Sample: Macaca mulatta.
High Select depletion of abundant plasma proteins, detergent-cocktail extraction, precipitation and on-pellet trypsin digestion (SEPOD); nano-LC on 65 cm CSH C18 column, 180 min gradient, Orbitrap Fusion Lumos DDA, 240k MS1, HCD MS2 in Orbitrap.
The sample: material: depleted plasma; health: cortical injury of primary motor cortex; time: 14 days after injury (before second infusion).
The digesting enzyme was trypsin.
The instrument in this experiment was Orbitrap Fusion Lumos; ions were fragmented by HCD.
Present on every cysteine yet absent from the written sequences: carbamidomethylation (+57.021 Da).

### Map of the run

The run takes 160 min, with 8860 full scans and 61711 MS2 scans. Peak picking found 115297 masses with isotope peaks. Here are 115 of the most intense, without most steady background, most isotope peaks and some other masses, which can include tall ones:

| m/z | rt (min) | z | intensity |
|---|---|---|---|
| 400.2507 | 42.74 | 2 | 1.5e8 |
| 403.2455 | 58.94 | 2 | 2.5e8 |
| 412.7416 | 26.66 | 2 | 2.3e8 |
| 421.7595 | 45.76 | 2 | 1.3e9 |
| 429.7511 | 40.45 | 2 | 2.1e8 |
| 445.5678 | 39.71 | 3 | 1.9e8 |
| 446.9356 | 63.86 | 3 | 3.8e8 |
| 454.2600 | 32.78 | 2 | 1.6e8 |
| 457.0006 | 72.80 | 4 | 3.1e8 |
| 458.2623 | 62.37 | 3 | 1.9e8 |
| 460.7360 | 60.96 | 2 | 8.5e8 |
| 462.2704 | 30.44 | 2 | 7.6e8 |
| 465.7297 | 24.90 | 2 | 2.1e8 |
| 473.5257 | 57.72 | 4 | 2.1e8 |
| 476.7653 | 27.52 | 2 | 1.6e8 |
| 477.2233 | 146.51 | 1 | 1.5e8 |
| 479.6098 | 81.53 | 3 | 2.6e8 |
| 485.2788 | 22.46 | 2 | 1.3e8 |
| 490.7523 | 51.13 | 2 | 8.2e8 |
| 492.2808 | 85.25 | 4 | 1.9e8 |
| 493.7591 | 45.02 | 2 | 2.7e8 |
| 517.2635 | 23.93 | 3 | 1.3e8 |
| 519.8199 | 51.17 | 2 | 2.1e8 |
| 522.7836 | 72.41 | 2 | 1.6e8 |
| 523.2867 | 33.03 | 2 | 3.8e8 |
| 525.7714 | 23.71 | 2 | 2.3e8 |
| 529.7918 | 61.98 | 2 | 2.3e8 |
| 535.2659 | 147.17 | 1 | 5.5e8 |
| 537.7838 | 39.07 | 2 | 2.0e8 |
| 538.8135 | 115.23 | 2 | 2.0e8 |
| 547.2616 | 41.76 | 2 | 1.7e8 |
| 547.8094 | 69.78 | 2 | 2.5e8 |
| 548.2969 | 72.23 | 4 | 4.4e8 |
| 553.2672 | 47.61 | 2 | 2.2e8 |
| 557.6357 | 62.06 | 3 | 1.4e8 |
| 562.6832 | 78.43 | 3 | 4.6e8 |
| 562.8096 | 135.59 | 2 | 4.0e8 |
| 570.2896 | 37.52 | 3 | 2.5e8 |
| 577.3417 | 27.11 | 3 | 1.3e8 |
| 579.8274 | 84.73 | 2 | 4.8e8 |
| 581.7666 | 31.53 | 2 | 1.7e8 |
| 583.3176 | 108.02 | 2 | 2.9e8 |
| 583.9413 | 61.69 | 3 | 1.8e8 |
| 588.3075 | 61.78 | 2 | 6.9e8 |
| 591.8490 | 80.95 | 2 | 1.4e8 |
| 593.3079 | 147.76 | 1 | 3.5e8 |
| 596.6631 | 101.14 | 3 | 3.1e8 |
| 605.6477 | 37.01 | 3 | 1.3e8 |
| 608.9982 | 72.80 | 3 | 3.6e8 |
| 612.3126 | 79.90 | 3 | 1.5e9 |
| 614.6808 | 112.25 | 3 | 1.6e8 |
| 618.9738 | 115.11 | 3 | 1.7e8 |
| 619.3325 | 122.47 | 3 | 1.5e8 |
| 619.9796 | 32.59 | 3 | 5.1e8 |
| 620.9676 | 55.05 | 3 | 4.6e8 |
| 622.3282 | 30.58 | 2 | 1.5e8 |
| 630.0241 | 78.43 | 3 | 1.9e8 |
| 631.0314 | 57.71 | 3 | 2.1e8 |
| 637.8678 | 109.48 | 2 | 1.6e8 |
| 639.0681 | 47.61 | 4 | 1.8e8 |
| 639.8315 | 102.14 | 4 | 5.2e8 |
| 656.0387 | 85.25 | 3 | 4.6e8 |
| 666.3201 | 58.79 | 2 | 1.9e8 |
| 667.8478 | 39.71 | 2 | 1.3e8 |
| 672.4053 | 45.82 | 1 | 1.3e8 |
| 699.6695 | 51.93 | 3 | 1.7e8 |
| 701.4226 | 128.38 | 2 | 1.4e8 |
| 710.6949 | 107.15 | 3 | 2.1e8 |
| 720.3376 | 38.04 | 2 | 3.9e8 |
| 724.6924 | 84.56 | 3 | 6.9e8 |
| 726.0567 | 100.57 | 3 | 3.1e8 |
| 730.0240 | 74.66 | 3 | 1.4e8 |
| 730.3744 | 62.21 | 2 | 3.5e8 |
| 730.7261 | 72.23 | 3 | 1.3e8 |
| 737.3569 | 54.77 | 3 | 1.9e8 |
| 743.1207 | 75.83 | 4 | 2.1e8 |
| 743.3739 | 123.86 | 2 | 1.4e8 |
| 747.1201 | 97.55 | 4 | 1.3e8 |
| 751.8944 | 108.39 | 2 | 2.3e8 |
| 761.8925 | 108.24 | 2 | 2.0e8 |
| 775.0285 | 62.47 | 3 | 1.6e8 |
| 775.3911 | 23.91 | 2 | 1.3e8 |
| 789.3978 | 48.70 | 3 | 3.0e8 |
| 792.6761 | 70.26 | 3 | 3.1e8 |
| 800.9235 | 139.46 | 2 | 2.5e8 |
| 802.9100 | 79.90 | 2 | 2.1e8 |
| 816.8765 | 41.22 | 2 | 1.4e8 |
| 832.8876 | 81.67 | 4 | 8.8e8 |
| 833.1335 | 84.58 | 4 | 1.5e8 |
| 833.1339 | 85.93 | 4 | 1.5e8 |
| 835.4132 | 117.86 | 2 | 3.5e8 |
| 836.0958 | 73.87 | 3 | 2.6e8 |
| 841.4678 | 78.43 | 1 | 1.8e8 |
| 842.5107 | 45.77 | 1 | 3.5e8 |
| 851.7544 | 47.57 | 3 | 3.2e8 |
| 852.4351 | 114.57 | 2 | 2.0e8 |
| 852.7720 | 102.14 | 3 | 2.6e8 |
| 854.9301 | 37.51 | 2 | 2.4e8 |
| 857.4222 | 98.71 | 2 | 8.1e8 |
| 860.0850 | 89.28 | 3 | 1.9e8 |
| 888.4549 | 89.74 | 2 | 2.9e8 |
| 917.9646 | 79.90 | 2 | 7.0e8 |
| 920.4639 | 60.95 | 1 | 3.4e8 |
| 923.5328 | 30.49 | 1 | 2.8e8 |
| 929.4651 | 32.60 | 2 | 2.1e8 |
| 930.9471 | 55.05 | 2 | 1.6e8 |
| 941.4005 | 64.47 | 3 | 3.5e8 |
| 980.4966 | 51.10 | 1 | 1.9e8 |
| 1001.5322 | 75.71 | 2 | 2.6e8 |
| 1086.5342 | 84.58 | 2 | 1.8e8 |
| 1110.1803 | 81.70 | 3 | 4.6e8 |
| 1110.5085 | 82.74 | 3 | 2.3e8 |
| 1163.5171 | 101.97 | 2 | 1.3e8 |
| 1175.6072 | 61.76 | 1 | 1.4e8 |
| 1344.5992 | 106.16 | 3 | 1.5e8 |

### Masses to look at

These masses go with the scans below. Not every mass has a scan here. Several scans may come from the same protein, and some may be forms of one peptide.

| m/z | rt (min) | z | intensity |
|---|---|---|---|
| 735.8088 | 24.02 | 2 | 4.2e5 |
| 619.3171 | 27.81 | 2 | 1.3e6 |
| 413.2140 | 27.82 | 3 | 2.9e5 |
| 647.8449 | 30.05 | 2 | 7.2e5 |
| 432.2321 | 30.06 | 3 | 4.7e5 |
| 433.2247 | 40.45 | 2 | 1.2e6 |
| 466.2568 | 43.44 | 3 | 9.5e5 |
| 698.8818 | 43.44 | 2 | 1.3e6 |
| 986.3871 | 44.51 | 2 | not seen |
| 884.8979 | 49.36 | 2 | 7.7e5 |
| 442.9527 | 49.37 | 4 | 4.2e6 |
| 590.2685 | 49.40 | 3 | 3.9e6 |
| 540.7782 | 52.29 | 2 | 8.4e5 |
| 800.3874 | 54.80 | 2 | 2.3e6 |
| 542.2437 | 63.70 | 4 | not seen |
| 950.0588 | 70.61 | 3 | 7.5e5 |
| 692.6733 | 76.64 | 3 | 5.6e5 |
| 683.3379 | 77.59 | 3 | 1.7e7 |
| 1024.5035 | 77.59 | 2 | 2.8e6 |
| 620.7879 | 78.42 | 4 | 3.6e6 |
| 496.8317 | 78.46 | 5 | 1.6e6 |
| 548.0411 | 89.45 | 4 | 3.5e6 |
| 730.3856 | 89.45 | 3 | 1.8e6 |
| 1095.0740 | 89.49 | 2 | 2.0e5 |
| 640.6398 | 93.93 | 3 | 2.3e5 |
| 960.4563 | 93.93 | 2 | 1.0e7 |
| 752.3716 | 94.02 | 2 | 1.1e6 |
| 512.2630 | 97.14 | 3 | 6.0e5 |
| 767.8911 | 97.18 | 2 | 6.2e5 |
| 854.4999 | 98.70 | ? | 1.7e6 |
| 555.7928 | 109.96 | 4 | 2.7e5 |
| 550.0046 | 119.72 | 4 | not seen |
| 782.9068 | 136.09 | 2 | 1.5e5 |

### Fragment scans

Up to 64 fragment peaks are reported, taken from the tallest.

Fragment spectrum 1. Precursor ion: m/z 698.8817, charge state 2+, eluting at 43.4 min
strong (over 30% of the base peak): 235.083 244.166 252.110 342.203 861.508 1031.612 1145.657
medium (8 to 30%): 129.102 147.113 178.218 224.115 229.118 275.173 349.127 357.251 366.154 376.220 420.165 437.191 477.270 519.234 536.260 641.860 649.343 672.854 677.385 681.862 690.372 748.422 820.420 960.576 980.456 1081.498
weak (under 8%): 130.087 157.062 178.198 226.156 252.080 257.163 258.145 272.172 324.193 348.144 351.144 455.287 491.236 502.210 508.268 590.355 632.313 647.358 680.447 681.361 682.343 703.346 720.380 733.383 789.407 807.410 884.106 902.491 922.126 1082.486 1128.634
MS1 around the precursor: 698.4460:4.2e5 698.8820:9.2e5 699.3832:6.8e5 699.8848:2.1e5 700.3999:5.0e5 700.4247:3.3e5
Top candidate: NHNAVLASLTTQK (very high)
Protein: Attractin (ATRN, F6X837)
What each peak is: [(129.102, "y(1)-H2O"), (130.087, "y(1)-NH3"), (147.113, "y(1)"), (224.115, "a(2)"), (235.083, "b(2)-NH3"), (252.110, "b(2)"), (257.163, "y(2)-H2O"), (258.145, "y(2)-NH3"), (275.173, "y(2)"), (348.144, "b(3)-H2O"), (349.127, "b(3)-NH3"), (366.154, "b(3)"), (376.220, "y(3)"), (420.165, "b(4)-NH3"), (437.191, "b(4)"), (477.270, "y(4)"), (508.268, "a(5)"), (519.234, "b(5)-NH3"), (536.260, "b(5)"), (590.355, "y(5)"), (632.313, "b(6)-NH3"), (641.860, "y(12) 2+"), (649.343, "b(6)"), (677.385, "y(6)"), (690.372, "prec-NH3 2+"), (720.380, "b(7)"), (748.422, "y(7)"), (789.407, "b(8)-H2O"), (807.410, "b(8)"), (861.508, "y(8)"), (902.491, "b(9)-H2O"), (960.576, "y(9)"), (1031.612, "y(10)"), (1128.634, "y(11)-NH3"), (1145.657, "y(11)")]

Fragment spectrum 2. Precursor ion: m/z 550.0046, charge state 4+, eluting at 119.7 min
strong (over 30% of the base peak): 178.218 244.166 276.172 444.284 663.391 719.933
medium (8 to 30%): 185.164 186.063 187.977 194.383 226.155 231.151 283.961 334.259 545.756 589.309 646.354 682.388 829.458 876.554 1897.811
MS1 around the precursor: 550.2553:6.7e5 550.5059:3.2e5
Top candidate: no peptide assigned

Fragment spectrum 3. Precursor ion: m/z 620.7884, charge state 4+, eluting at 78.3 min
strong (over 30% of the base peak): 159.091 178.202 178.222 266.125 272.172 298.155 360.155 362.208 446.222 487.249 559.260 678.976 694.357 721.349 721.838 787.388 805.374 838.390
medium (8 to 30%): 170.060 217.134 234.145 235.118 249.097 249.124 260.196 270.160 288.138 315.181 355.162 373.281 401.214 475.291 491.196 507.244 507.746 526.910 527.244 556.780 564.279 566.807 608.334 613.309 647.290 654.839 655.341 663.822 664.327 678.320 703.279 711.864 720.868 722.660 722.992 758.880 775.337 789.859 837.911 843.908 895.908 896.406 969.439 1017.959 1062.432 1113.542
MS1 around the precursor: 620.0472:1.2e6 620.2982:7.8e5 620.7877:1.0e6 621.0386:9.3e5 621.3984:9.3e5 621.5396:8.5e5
Top candidate: WKMPFDPHDTHDSRFYWSK (very high)
Protein: Serpin family A member 3 (SERPINA3, F6SL92)
What each peak is: [(159.091, "imm W"), (234.145, "y(2)"), (298.155, "b(2)-NH3"), (315.181, "b(2)"), (360.155, "internal PFD"), (446.222, "b(3)"), (487.249, "y(7) 2+"), (491.196, "internal MPFD"), (526.910, "y(12) 3+"), (527.244, "y(12) 3+ M+1"), (559.260, "y(13) 3+"), (663.822, "y(10) 2+"), (664.327, "y(10) 2+ M+1"), (678.976, "y(16) 3+"), (703.279, "internal PHDTHD"), (722.660, "y(17) 3+"), (722.992, "y(17) 3+ M+1"), (789.859, "y(12) 2+"), (805.374, "b(6)"), (838.390, "y(13) 2+"), (895.908, "y(14) 2+"), (896.406, "y(14) 2+ M+1"), (969.439, "y(15) 2+"), (1017.959, "y(16) 2+")]

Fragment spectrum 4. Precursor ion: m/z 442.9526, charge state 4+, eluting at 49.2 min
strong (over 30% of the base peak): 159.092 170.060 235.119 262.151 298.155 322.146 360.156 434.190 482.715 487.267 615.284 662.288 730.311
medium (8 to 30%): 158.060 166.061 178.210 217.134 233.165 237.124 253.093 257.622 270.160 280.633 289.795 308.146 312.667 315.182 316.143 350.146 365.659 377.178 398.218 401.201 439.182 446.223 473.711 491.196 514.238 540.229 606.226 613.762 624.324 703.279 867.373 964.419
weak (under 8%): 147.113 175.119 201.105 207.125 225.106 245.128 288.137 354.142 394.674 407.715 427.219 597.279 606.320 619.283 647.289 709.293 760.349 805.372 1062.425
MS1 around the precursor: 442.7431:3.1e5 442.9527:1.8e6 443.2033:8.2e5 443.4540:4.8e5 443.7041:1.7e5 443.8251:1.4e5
Relative to scan 3, the neutral mass is about 711.34 Da lighter. Shared peaks include scan 3's b(2), b(3) and b(6). Moved by the same mass, divided by the ion's charge: scan 3's y(10) 2+ to 308.146 (y(5) 2+ here), y(12) 2+ to 434.190 (y(7) 2+ here), y(12) 3+ to 289.795 (y(7) 3+ here), y(13) 2+ to 482.715 (y(8) 2+ here), y(13) 3+ to 322.146 (y(8) 3+ here).
Top candidate: WKMPFDPHDTHDSR (very high)
Protein: Serpin family A member 3 (SERPINA3, F6SL92)
What each peak is: [(159.092, "imm W"), (175.119, "y(1)"), (207.125, "internal PH-CO"), (235.119, "internal PH"), (245.128, "y(2)-NH3"), (253.093, "internal HD"), (257.622, "y(4) 2+"), (262.151, "y(2)"), (289.795, "y(7) 3+"), (298.155, "b(2)-NH3"), (308.146, "y(5) 2+"), (315.182, "b(2)"), (322.146, "y(8) 3+"), (350.146, "internal DPH"), (354.142, "internal HDT"), (360.156, "y(3)-NH3"), (365.659, "y(6) 2+"), (377.178, "y(3)"), (394.674, "b(6)-NH3 2+"), (434.190, "y(7) 2+"), (446.223, "b(3)"), (473.711, "y(8)-H2O 2+"), (482.715, "y(8) 2+"), (491.196, "internal MPFD"), (514.238, "y(4)"), (540.229, "y(9) 2+"), (597.279, "y(5)-H2O"), (613.762, "y(10) 2+"), (615.284, "y(5)"), (619.283, "b(10)-H2O 2+"), (662.288, "y(11) 2+"), (703.279, "internal PHDTHD"), (709.293, "internal PFDPHD"), (730.311, "y(6)"), (805.372, "b(6)"), (867.373, "y(7)"), (964.419, "y(8)"), (1062.425, "y(9)-NH3")]

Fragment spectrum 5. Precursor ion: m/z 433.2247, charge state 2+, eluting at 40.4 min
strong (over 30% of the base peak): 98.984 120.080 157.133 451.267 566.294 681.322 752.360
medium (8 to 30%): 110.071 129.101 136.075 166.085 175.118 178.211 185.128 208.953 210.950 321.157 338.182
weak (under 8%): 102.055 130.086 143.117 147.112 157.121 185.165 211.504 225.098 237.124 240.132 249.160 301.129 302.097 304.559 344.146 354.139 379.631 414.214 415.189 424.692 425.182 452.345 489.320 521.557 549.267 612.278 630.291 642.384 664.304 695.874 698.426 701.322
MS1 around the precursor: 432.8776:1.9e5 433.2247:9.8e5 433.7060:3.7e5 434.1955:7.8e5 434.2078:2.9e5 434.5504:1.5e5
Top candidate: LADDLYR (very high)
Protein: Attractin (ATRN, F6X837)
What each peak is: [(136.075, "imm Y"), (157.133, "a(2)"), (175.118, "y(1)"), (185.128, "b(2)"), (302.097, "internal ADD"), (321.157, "y(2)-NH3"), (338.182, "y(2)"), (344.146, "internal DDL"), (415.189, "b(4)"), (451.267, "y(3)"), (549.267, "y(4)-NH3"), (566.294, "y(4)"), (664.304, "y(5)-NH3"), (681.322, "y(5)"), (752.360, "y(6)")]

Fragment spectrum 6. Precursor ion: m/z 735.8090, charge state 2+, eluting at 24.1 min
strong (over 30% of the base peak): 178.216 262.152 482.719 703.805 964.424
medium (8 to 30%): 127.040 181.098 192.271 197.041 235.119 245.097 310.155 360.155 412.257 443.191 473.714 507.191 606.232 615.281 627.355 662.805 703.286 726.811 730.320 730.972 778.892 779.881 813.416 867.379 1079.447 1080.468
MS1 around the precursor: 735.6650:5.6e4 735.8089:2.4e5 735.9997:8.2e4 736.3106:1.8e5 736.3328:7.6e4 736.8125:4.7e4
Relative to scan 4, this peptide measures about 298.18 Da lighter. Recurring here: scan 4's y(2), y(5), y(6), y(7), y(8) and y(8) 2+. Shifted by that mass: that scan's b(6) to 507.191 (b(4) here).
Top candidate: M[Oxidation]PFDPHDTHDSR (very high)
Protein: Serpin family A member 3 (SERPINA3, F6SL92)
What each peak is: [(181.098, "b(2)-CH4SO"), (235.119, "internal PH"), (245.097, "b(2)"), (262.152, "y(2)"), (360.155, "y(3)-NH3"), (473.714, "y(8)-H2O 2+"), (482.719, "y(8) 2+"), (507.191, "b(4)"), (615.281, "y(5)"), (703.286, "internal PHDTHD"), (726.811, "prec-H2O 2+"), (730.320, "y(6)"), (867.379, "y(7)"), (964.424, "y(8)"), (1079.447, "y(9)")]

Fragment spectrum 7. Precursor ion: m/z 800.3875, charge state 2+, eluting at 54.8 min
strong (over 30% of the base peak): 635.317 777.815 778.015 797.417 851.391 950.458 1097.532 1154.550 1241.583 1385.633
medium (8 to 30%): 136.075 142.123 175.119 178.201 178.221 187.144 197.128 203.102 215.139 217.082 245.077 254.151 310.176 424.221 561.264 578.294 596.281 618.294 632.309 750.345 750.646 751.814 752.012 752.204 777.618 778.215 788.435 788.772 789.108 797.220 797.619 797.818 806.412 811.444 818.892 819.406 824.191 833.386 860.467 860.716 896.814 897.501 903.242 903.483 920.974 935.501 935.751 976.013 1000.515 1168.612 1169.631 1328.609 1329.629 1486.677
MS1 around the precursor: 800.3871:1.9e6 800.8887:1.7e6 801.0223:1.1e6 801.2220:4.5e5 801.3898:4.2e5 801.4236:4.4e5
Top candidate: LTGSSGFVTDGPGNYK (very high)
Protein: Attractin (ATRN, F6X837)
What each peak is: [(136.075, "imm Y"), (187.144, "a(2)"), (197.128, "b(2)-H2O"), (215.139, "b(2)"), (217.082, "internal TD"), (254.151, "b(3)-H2O"), (310.176, "y(2)"), (424.221, "y(3)"), (561.264, "y(5)-NH3"), (578.294, "y(5)"), (618.294, "y(6)-NH3"), (632.309, "b(7)-H2O"), (635.317, "y(6)"), (750.345, "y(7)"), (833.386, "y(8)-H2O"), (851.391, "y(8)"), (950.458, "y(9)"), (1097.532, "y(10)"), (1154.550, "y(11)"), (1241.583, "y(12)"), (1328.609, "y(13)"), (1385.633, "y(14)"), (1486.677, "y(15)")]

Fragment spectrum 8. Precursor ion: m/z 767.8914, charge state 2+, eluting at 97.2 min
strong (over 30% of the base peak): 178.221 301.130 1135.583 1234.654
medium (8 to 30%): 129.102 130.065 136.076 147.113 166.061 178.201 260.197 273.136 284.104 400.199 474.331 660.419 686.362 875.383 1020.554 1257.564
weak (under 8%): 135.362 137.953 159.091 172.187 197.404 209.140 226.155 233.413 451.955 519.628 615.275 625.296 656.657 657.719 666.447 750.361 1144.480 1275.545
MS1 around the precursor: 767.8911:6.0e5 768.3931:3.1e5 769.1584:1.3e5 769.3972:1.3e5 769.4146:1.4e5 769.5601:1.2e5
Top candidate: YHVDTQMWTILK (very high)
Protein: Attractin (ATRN, F6X837)
What each peak is: [(129.102, "y(1)-H2O"), (136.076, "imm Y"), (147.113, "y(1)"), (159.091, "imm W"), (260.197, "y(2)"), (273.136, "a(2)"), (301.130, "b(2)"), (400.199, "b(3)"), (474.331, "y(4)"), (660.419, "y(5)"), (686.362, "y(11) 2+"), (875.383, "b(7)"), (1020.554, "y(8)"), (1135.583, "y(9)"), (1144.480, "b(9)-H2O"), (1234.654, "y(10)"), (1257.564, "b(10)-H2O")]

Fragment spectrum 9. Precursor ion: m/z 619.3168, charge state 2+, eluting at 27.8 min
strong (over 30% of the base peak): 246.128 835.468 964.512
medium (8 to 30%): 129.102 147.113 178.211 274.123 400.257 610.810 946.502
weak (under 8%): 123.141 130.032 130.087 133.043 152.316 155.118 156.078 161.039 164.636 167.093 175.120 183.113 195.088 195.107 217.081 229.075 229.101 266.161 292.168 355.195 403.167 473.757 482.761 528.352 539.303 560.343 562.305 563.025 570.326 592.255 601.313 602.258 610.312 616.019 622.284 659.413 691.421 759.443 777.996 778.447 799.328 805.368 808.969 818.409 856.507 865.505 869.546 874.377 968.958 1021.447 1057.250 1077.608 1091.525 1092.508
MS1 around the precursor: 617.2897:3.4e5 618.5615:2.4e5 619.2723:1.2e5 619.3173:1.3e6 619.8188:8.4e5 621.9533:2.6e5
Top candidate: CIEGSYKGPVK (very high)
Protein: Attractin (ATRN, F6X837)
What each peak is: [(129.102, "y(1)-H2O"), (130.087, "y(1)-NH3"), (133.043, "a(1)"), (147.113, "y(1)"), (246.128, "a(2)"), (274.123, "b(2)"), (292.168, "internal YK"), (400.257, "y(4)"), (403.167, "b(3)"), (473.757, "y(9)-H2O 2+"), (482.761, "y(9) 2+"), (528.352, "y(5)"), (539.303, "y(10) 2+"), (610.312, "prec-H2O 2+"), (610.810, "prec-NH3 2+"), (691.421, "y(6)"), (778.447, "y(7)"), (835.468, "y(8)"), (946.502, "y(9)-H2O"), (964.512, "y(9)"), (1077.608, "y(10)"), (1091.525, "b(10)")]

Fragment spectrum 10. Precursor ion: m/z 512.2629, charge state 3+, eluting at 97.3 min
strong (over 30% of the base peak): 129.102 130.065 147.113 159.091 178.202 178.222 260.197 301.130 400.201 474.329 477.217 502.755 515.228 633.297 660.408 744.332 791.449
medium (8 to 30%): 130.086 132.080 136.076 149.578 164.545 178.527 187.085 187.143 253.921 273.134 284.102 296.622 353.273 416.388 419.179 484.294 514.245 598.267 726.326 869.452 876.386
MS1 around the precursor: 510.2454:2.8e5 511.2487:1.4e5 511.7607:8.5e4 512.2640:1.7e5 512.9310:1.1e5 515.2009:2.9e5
The same neutral mass as scan 8, in a different charge state and at about the same time. Shared peaks include that scan's b(2), b(3), y(1), y(2), y(4) and y(5).
Top candidate: YHVDTQMWTILK (very high)
Protein: Attractin (ATRN, F6X837)
What each peak is: [(129.102, "y(1)-H2O"), (130.086, "y(1)-NH3"), (136.076, "imm Y"), (147.113, "y(1)"), (159.091, "imm W"), (187.143, "y(3) 2+"), (260.197, "y(2)"), (273.134, "a(2)"), (301.130, "b(2)"), (400.201, "b(3)"), (474.329, "y(4)"), (515.228, "b(4)"), (598.267, "b(5)-H2O"), (660.408, "y(5)"), (726.326, "b(6)-H2O"), (744.332, "b(6)"), (791.449, "y(6)")]

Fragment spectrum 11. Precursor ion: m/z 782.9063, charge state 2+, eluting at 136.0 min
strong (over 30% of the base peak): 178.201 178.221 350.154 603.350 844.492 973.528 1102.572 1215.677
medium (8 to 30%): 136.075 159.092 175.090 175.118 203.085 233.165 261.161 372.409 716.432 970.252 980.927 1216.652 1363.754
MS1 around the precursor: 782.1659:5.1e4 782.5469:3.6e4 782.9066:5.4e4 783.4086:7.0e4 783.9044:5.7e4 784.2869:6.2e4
Top candidate: AMFIEEQLSLLDR (very high)
Protein: Serpin family A member 3 (SERPINA3, F6SL92)
What each peak is: [(175.090, "a(2)"), (175.118, "y(1)"), (203.085, "b(2)"), (233.165, "internal FI-CO"), (261.161, "internal FI"), (350.154, "b(3)"), (603.350, "y(5)"), (716.432, "y(6)"), (844.492, "y(7)"), (973.528, "y(8)"), (1102.572, "y(9)"), (1215.677, "y(10)")]

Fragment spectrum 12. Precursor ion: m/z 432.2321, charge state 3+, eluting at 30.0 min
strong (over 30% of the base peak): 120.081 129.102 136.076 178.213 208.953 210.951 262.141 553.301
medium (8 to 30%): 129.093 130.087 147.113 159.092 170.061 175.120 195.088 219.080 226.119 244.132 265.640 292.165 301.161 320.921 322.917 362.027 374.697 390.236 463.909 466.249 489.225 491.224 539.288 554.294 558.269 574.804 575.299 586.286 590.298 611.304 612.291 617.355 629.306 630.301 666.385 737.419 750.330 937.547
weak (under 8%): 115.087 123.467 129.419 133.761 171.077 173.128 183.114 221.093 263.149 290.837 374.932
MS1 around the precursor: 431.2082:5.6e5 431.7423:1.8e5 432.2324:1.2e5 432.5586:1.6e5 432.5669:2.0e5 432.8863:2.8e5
Top candidate: YGHSLALYKDK (very high)
Protein: Attractin (ATRN, F6X837)
What each peak is: [(129.102, "y(1)-H2O"), (130.087, "y(1)-NH3"), (136.076, "imm Y"), (147.113, "y(1)"), (221.093, "b(2)"), (244.132, "y(2)-H2O"), (262.141, "y(2)"), (390.236, "y(3)"), (553.301, "y(4)"), (558.269, "b(5)"), (629.306, "b(6)"), (666.385, "y(5)"), (737.419, "y(6)"), (937.547, "y(8)")]

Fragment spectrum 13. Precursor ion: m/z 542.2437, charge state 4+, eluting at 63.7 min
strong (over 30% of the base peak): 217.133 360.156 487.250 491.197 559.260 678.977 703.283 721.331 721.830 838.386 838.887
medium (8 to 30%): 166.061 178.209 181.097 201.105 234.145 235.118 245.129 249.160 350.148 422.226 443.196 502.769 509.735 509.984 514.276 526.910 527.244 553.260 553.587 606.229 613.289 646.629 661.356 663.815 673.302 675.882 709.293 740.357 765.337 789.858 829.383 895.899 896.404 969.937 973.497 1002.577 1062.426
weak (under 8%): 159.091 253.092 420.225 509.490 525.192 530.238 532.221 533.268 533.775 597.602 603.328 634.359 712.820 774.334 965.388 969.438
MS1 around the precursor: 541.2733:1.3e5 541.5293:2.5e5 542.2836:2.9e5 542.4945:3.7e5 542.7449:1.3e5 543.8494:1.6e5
Against scan 3, this peptide measures about 314.18 Da lighter. Recurring here: that scan's y(10) 2+, y(12) 2+, y(12) 3+, y(13) 2+, y(13) 3+, y(14) 2+, y(15) 2+ and y(16) 3+. Shifted by that mass: that scan's b(6) to 491.197 (b(4) here).
Top candidate: MPFDPHDTHDSRFYWSK (very high)
Protein: Serpin family A member 3 (SERPINA3, F6SL92)
What each peak is: [(159.091, "imm W"), (201.105, "a(2)"), (217.133, "internal PF-CO"), (234.145, "y(2)"), (235.118, "internal PH"), (245.129, "internal PF"), (253.092, "internal HD"), (350.148, "internal YW"), (360.156, "b(9) 3+"), (420.225, "y(3)"), (487.250, "y(7) 2+"), (491.197, "b(4)"), (526.910, "y(12) 3+"), (527.244, "y(12) 3+ M+1"), (559.260, "y(13) 3+"), (597.602, "y(14) 3+"), (613.289, "y(9) 2+"), (646.629, "y(15) 3+"), (663.815, "y(10) 2+"), (678.977, "y(16) 3+"), (703.283, "internal PHDTHD"), (709.293, "internal PFDPHD"), (712.820, "y(11)-NH3 2+"), (721.331, "y(11) 2+"), (721.830, "y(11) 2+ M+1"), (789.858, "y(12) 2+"), (829.383, "y(13)-H2O 2+"), (838.386, "y(13) 2+"), (838.887, "y(13) 2+ M+1"), (895.899, "y(14) 2+"), (896.404, "y(14) 2+ M+1"), (969.438, "y(15) 2+"), (969.937, "y(15) 2+ M+1"), (973.497, "y(7)")]

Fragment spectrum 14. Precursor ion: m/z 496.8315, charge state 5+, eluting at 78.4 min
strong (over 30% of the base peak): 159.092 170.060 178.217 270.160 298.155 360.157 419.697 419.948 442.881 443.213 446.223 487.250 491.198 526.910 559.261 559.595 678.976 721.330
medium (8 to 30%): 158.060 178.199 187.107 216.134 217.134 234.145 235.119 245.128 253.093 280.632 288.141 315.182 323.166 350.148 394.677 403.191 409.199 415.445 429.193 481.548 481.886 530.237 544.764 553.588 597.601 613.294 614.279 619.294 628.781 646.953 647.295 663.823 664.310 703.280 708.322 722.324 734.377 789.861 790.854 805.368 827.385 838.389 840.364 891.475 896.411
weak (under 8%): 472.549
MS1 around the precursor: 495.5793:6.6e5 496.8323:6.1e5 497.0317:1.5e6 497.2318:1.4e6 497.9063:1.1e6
Same neutral mass as scan 3, in a different charge state and at about the same time. The peaks in common include scan 3's y(2), y(7) 2+, y(10) 2+, y(12) 2+, y(12) 3+, y(13) 2+, y(13) 3+ and y(16) 3+.
Top candidate: WKMPFDPHDTHDSRFYWSK (very high)
Protein: Serpin family A member 3 (SERPINA3, F6SL92)
What each peak is: [(159.092, "imm W"), (216.134, "y(2)-H2O"), (217.134, "internal PF-CO"), (234.145, "y(2)"), (235.119, "internal PH"), (245.128, "internal PF"), (253.093, "internal HD"), (298.155, "b(2)-NH3"), (315.182, "b(2)"), (350.148, "internal DPH"), (360.157, "internal PFD"), (394.677, "b(6)-NH3 2+"), (403.191, "b(6) 2+"), (409.199, "y(9) 3+"), (429.193, "b(3)-NH3"), (442.881, "y(10) 3+"), (443.213, "y(10) 3+ M+1"), (446.223, "b(3)"), (487.250, "y(7) 2+"), (491.198, "internal MPFD"), (526.910, "y(12) 3+"), (544.764, "y(8) 2+"), (559.261, "y(13) 3+"), (559.595, "y(13) 3+ M+1"), (597.601, "y(14) 3+"), (613.294, "y(9) 2+"), (663.823, "y(10) 2+"), (678.976, "y(16) 3+"), (703.280, "internal PHDTHD"), (721.330, "y(11) 2+"), (789.861, "y(12) 2+"), (805.368, "b(6)"), (827.385, "prec 3+"), (838.389, "y(13) 2+")]

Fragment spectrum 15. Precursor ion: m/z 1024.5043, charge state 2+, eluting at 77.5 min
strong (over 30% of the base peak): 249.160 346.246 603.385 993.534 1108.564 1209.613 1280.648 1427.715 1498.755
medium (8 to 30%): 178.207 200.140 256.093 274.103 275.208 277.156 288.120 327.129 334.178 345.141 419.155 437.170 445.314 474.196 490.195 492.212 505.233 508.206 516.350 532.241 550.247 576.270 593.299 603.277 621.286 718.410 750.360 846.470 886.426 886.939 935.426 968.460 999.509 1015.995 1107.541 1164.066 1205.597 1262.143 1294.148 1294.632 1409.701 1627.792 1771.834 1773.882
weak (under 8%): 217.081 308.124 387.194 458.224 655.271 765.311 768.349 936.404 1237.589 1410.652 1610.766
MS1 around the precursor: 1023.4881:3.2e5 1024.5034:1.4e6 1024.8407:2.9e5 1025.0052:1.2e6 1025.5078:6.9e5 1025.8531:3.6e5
Top candidate: LYGSEAFATDFQDSAVAKK (very high)
Protein: Serpin family A member 3 (SERPINA3, F6SL92)
What each peak is: [(200.140, "internal AK"), (217.081, "internal SE"), (249.160, "a(2)"), (256.093, "internal GSE-H2O"), (274.103, "internal GSE"), (275.208, "y(2)"), (277.156, "b(2)"), (288.120, "internal SEA"), (308.124, "internal YGS"), (334.178, "b(3)"), (345.141, "internal GSEA"), (346.246, "y(3)"), (437.170, "internal YGSE"), (445.314, "y(4)"), (492.212, "internal TDFQ"), (516.350, "y(5)"), (532.241, "b(5)-H2O"), (550.247, "b(5)"), (603.277, "b(6)-H2O"), (603.385, "y(6)"), (621.286, "b(6)"), (718.410, "y(7)"), (768.349, "b(7)"), (846.470, "y(8)"), (886.426, "y(17) 2+"), (993.534, "y(9)"), (1015.995, "prec-NH3 2+"), (1108.564, "y(10)"), (1209.613, "y(11)"), (1280.648, "y(12)"), (1409.701, "y(13)-H2O"), (1427.715, "y(13)"), (1498.755, "y(14)"), (1610.766, "y(15)-NH3"), (1627.792, "y(15)"), (1771.834, "y(17)")]

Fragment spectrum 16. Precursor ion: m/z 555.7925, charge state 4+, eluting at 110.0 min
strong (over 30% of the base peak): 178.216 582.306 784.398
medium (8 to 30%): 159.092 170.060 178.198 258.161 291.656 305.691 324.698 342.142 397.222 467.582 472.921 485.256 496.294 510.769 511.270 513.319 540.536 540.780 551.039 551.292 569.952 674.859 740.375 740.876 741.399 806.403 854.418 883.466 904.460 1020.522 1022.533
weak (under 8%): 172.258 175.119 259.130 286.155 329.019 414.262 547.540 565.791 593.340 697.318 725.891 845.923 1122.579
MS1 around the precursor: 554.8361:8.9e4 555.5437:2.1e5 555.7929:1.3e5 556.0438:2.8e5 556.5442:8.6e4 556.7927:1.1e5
Top candidate: WVKVPMMSLQHVTTPYFR (very high)
Protein: Serpin family A member 3 (SERPINA3, F6SL92)
What each peak is: [(159.092, "imm W"), (175.119, "y(1)"), (258.161, "a(2)"), (286.155, "b(2)"), (291.656, "y(4) 2+"), (305.691, "b(5) 2+"), (397.222, "b(3)-NH3"), (485.256, "y(3)"), (496.294, "b(4)-NH3"), (510.769, "y(8) 2+"), (513.319, "b(4)"), (551.292, "prec-H2O 4+"), (565.791, "y(9)-H2O 2+"), (569.952, "y(14) 3+"), (582.306, "y(4)"), (593.340, "b(5)-NH3"), (674.859, "y(11) 2+"), (740.375, "y(12) 2+"), (740.876, "y(12) 2+ M+1"), (741.399, "b(6)"), (784.398, "y(6)"), (845.923, "y(14)-NH3 2+"), (854.418, "y(14) 2+"), (883.466, "y(7)"), (1020.522, "y(8)")]

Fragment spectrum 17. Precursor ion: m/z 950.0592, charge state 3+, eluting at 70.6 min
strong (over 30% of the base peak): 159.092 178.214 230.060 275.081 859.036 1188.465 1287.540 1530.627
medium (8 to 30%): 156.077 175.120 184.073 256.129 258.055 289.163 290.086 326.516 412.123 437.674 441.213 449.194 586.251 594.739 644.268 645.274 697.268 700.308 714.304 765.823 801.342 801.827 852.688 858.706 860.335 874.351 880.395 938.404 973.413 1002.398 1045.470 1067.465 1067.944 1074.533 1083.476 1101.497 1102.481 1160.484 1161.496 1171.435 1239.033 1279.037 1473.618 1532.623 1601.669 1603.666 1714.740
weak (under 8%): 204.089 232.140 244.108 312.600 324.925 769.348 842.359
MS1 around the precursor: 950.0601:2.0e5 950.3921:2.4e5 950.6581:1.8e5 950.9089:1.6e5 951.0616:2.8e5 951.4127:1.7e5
Top candidate: CNPGTGQCVCLAGWVGEQCQHCGGR (very high)
Protein: Attractin (ATRN, F6X837)
What each peak is: [(159.092, "imm W"), (175.120, "y(1)"), (232.140, "y(2)"), (244.108, "internal GW"), (256.129, "internal PGT"), (258.055, "b(2)-NH3"), (275.081, "b(2)"), (289.163, "y(3)"), (412.123, "b(4)-NH3"), (437.674, "y(7) 2+"), (441.213, "internal PGTGQ"), (449.194, "y(4)"), (586.251, "y(5)"), (594.739, "y(10) 2+"), (644.268, "y(11) 2+"), (697.268, "b(7)-H2O"), (714.304, "y(6)"), (765.823, "y(13) 2+"), (801.342, "y(14) 2+"), (858.706, "y(23) 3+"), (859.036, "y(23) 3+ M+1"), (874.351, "y(7)"), (1002.398, "y(8)"), (1067.465, "y(18) 2+"), (1171.435, "y(10)-NH3"), (1188.465, "y(10)"), (1239.033, "y(22) 2+"), (1279.037, "y(23)-NH3 2+"), (1287.540, "y(11)"), (1473.618, "y(12)"), (1530.627, "y(13)"), (1601.669, "y(14)"), (1714.740, "y(15)")]

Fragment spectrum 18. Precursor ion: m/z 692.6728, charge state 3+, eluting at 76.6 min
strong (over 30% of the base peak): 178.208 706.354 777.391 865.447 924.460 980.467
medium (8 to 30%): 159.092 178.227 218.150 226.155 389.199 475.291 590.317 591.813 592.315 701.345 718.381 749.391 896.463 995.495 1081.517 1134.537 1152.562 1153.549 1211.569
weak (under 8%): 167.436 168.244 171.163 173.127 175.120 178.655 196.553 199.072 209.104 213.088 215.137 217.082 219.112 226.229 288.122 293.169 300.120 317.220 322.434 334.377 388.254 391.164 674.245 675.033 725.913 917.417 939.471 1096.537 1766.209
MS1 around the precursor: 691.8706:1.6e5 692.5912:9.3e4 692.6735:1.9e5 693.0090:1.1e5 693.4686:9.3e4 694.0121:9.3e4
Top candidate: RLYGSEAFATDFQDSAVAK (very high)
Protein: Serpin family A member 3 (SERPINA3, F6SL92)
What each peak is: [(199.072, "internal SE-H2O"), (217.082, "internal SE"), (218.150, "y(2)"), (219.112, "internal AF"), (288.122, "internal SEA"), (317.220, "y(3)"), (388.254, "y(4)"), (389.199, "b(7) 2+"), (391.164, "internal DFQ"), (475.291, "y(5)"), (590.317, "y(6)"), (701.345, "y(7)-NH3"), (706.354, "b(6)"), (718.381, "y(7)"), (749.391, "a(7)"), (777.391, "b(7)"), (865.447, "y(8)"), (896.463, "a(8)"), (924.460, "b(8)"), (980.467, "y(9)"), (995.495, "b(9)"), (1081.517, "y(10)"), (1096.537, "b(10)"), (1134.537, "y(11)-H2O"), (1152.562, "y(11)"), (1211.569, "b(11)")]

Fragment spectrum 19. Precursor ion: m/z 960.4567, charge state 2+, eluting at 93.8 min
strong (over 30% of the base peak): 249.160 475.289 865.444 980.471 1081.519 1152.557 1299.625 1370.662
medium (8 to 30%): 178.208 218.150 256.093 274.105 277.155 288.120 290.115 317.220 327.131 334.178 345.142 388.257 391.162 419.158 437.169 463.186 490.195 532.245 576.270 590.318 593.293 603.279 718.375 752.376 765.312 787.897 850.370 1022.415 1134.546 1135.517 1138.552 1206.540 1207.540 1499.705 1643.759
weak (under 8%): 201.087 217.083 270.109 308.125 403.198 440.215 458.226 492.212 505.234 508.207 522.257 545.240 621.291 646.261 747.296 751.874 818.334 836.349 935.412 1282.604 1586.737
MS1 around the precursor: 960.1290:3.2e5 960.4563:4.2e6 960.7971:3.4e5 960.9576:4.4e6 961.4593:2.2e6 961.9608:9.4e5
Against scan 15, the neutral mass is about 128.10 Da lighter. Shared peaks include that scan's b(2), b(3) and b(6). Shifted by that mass: scan 15's y(3) to 218.150 (y(2) here), y(4) to 317.220 (y(3) here), y(5) to 388.257 (y(4) here), y(6) to 475.289 (y(5) here), y(7) to 590.318 (y(6) here).
Top candidate: LYGSEAFATDFQDSAVAK (very high)
Protein: Serpin family A member 3 (SERPINA3, F6SL92)
What each peak is: [(201.087, "internal EA"), (217.083, "internal SE"), (218.150, "y(2)"), (249.160, "a(2)"), (256.093, "internal GSE-H2O"), (270.109, "internal SEA-H2O"), (274.105, "internal GSE"), (277.155, "b(2)"), (288.120, "internal SEA"), (290.115, "internal YGS-H2O"), (308.125, "internal YGS"), (317.220, "y(3)"), (334.178, "b(3)"), (345.142, "internal GSEA"), (388.257, "y(4)"), (391.162, "internal DFQ"), (403.198, "b(4)-H2O"), (437.169, "internal YGSE"), (475.289, "y(5)"), (492.212, "internal TDFQ"), (532.245, "b(5)-H2O"), (590.318, "y(6)"), (593.293, "a(6)"), (603.279, "b(6)-H2O"), (621.291, "b(6)"), (718.375, "y(7)"), (865.444, "y(8)"), (980.471, "y(9)"), (1081.519, "y(10)"), (1134.546, "y(11)-H2O"), (1152.557, "y(11)"), (1282.604, "y(12)-NH3"), (1299.625, "y(12)"), (1370.662, "y(13)"), (1499.705, "y(14)"), (1586.737, "y(15)"), (1643.759, "y(16)")]

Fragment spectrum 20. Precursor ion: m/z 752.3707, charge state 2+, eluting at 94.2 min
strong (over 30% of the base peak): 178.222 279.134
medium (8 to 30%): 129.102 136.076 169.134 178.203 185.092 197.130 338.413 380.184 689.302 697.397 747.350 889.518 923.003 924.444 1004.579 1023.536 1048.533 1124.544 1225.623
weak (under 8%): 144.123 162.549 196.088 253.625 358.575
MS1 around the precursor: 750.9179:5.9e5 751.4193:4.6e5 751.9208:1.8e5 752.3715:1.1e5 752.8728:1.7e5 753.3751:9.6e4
Top candidate: VPMMSLQHVTTPY (moderate)
Protein: Serpin family A member 3 (SERPINA3, F6SL92), if the peptide is right
What each peak is: [(136.076, "imm Y"), (169.134, "a(2)"), (197.130, "b(2)"), (279.134, "y(2)"), (380.184, "y(3)"), (924.444, "b(8)"), (1124.544, "b(10)"), (1225.623, "b(11)")]

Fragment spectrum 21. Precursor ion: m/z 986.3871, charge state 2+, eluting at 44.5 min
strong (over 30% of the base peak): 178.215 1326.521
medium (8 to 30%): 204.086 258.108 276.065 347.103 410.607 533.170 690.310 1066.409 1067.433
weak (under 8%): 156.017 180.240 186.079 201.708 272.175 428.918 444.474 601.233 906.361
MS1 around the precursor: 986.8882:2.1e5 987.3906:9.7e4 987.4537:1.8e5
Top candidate: GEACDIPYCTDNCGSPR (high)
Protein: Attractin (ATRN, F6X837)
What each peak is: [(258.108, "b(3)"), (272.175, "y(2)"), (276.065, "internal CD"), (347.103, "internal ACD"), (533.170, "b(5)"), (690.310, "y(6)"), (906.361, "b(8)"), (1066.409, "b(9)"), (1326.521, "y(11)")]

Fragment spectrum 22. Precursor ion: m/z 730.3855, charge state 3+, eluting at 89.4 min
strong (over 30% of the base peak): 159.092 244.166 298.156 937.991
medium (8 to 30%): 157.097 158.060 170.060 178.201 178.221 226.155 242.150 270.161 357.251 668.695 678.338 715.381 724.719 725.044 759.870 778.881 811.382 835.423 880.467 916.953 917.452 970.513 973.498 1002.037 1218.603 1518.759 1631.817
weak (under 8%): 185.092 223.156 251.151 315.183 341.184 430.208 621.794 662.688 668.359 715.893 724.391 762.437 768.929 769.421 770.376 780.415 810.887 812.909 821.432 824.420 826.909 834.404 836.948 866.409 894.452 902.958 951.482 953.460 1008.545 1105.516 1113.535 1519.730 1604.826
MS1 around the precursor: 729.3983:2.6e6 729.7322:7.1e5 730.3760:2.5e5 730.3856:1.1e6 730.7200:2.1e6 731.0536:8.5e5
Top candidate: WKDSLEFRHIDELYLPK (very high)
Protein: Serpin family A member 3 (SERPINA3, F6SL92)
What each peak is: [(159.092, "imm W"), (223.156, "internal HI-CO"), (226.155, "y(2)-H2O"), (244.166, "y(2)"), (251.151, "internal HI"), (298.156, "b(2)-NH3"), (315.183, "b(2)"), (357.251, "y(3)"), (430.208, "b(3)"), (668.359, "y(16) 3+"), (668.695, "y(16) 3+ M+1"), (715.893, "y(11) 2+"), (724.391, "prec-H2O 3+"), (724.719, "prec-NH3 3+"), (762.437, "y(6)"), (770.376, "b(12)-NH3 2+"), (778.881, "b(12) 2+"), (780.415, "y(12) 2+"), (826.909, "b(13)-NH3 2+"), (835.423, "b(13) 2+"), (836.948, "y(13) 2+"), (880.467, "y(14) 2+"), (916.953, "b(14) 2+"), (917.452, "b(14) 2+ M+1"), (937.991, "y(15) 2+"), (973.498, "b(15) 2+"), (1002.037, "y(16) 2+")]

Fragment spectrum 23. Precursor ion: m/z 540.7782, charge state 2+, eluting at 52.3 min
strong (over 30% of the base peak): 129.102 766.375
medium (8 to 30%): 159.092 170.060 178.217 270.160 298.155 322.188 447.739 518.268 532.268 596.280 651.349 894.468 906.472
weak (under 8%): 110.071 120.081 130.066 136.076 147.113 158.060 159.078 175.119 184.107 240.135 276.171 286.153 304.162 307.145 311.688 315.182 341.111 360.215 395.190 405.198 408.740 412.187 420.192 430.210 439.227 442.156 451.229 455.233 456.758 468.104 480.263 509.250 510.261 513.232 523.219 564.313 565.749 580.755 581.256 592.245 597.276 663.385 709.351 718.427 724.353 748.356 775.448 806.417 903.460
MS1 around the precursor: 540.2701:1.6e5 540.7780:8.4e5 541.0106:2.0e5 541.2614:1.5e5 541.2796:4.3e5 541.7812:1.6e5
Relative to scan 22, the neutral mass is about 1108.59 Da lighter. The peaks in common include that scan's b(2) and b(3). Moved by the same mass, divided by the ion's charge: scan 22's y(16) 2+ to 447.739 (y(7) 2+ here).
Top candidate: WKDSLEFR (very high)
Protein: Serpin family A member 3 (SERPINA3, F6SL92)
What each peak is: [(120.081, "imm F"), (159.092, "imm W"), (175.119, "y(1)"), (298.155, "b(2)-NH3"), (315.182, "b(2)"), (322.188, "y(2)"), (430.210, "b(3)"), (439.227, "y(7)-NH3 2+"), (447.739, "y(7) 2+"), (451.229, "y(3)"), (532.268, "prec-NH3 2+"), (564.313, "y(4)"), (651.349, "y(5)"), (766.375, "y(6)"), (894.468, "y(7)")]

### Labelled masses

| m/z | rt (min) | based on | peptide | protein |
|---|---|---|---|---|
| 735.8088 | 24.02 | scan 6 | M[Oxidation]PFDPHDTHDSR | SERPINA3 |
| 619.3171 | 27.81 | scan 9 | CIEGSYKGPVK | ATRN |
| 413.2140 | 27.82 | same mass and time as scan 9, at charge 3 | CIEGSYKGPVK | ATRN |
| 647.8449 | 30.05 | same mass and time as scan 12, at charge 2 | YGHSLALYKDK | ATRN |
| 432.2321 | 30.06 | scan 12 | YGHSLALYKDK | ATRN |
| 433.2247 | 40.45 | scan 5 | LADDLYR | ATRN |
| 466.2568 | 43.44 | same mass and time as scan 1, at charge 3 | NHNAVLASLTTQK | ATRN |
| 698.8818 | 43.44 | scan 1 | NHNAVLASLTTQK | ATRN |
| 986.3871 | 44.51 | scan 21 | GEACDIPYCTDNCGSPR | ATRN |
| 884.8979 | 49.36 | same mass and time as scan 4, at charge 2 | WKMPFDPHDTHDSR | SERPINA3 |
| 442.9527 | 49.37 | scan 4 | WKMPFDPHDTHDSR | SERPINA3 |
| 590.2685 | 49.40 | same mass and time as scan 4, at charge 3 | WKMPFDPHDTHDSR | SERPINA3 |
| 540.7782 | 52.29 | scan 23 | WKDSLEFR | SERPINA3 |
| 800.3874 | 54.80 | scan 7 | LTGSSGFVTDGPGNYK | ATRN |
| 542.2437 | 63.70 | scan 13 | MPFDPHDTHDSRFYWSK | SERPINA3 |
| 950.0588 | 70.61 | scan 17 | CNPGTGQCVCLAGWVGEQCQHCGGR | ATRN |
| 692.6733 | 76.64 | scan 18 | RLYGSEAFATDFQDSAVAK | SERPINA3 |
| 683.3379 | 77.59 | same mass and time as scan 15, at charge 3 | LYGSEAFATDFQDSAVAKK | SERPINA3 |
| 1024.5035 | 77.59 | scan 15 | LYGSEAFATDFQDSAVAKK | SERPINA3 |
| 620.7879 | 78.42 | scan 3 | WKMPFDPHDTHDSRFYWSK | SERPINA3 |
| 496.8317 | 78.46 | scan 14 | WKMPFDPHDTHDSRFYWSK | SERPINA3 |
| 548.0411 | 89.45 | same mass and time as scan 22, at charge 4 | WKDSLEFRHIDELYLPK | SERPINA3 |
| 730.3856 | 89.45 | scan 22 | WKDSLEFRHIDELYLPK | SERPINA3 |
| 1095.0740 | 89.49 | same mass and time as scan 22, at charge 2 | WKDSLEFRHIDELYLPK | SERPINA3 |
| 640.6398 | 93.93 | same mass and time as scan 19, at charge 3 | LYGSEAFATDFQDSAVAK | SERPINA3 |
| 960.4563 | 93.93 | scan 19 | LYGSEAFATDFQDSAVAK | SERPINA3 |
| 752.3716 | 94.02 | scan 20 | VPMMSLQHVTTPY (uncertain) | SERPINA3, if the peptide is right |
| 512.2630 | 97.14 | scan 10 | YHVDTQMWTILK | ATRN |
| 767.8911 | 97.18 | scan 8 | YHVDTQMWTILK | ATRN |
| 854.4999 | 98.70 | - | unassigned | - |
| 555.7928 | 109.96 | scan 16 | WVKVPMMSLQHVTTPYFR | SERPINA3 |
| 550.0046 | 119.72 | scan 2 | unassigned | - |
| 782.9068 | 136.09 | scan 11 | AMFIEEQLSLLDR | SERPINA3 |

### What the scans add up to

- Scans 1, 5, 7, 8, 9, 10, 12, 17 and 21: 8 peptides of Attractin (ATRN, F6X837). These scans cover residues 112-136, 139-154, 280-296, 394-404, 531-549, 819-831 and 1017-1027 of its 1430 residues.
- Scans 3, 4, 6, 11, 13, 14, 15, 16, 18, 19, 22 and 23: 11 peptides of Serpin family A member 3 (SERPINA3, F6SL92). These scans cover residues 140-152, 159-178, 217-235, 238-255 and 299-315 of its 423 residues. Scan 20 may belong here too.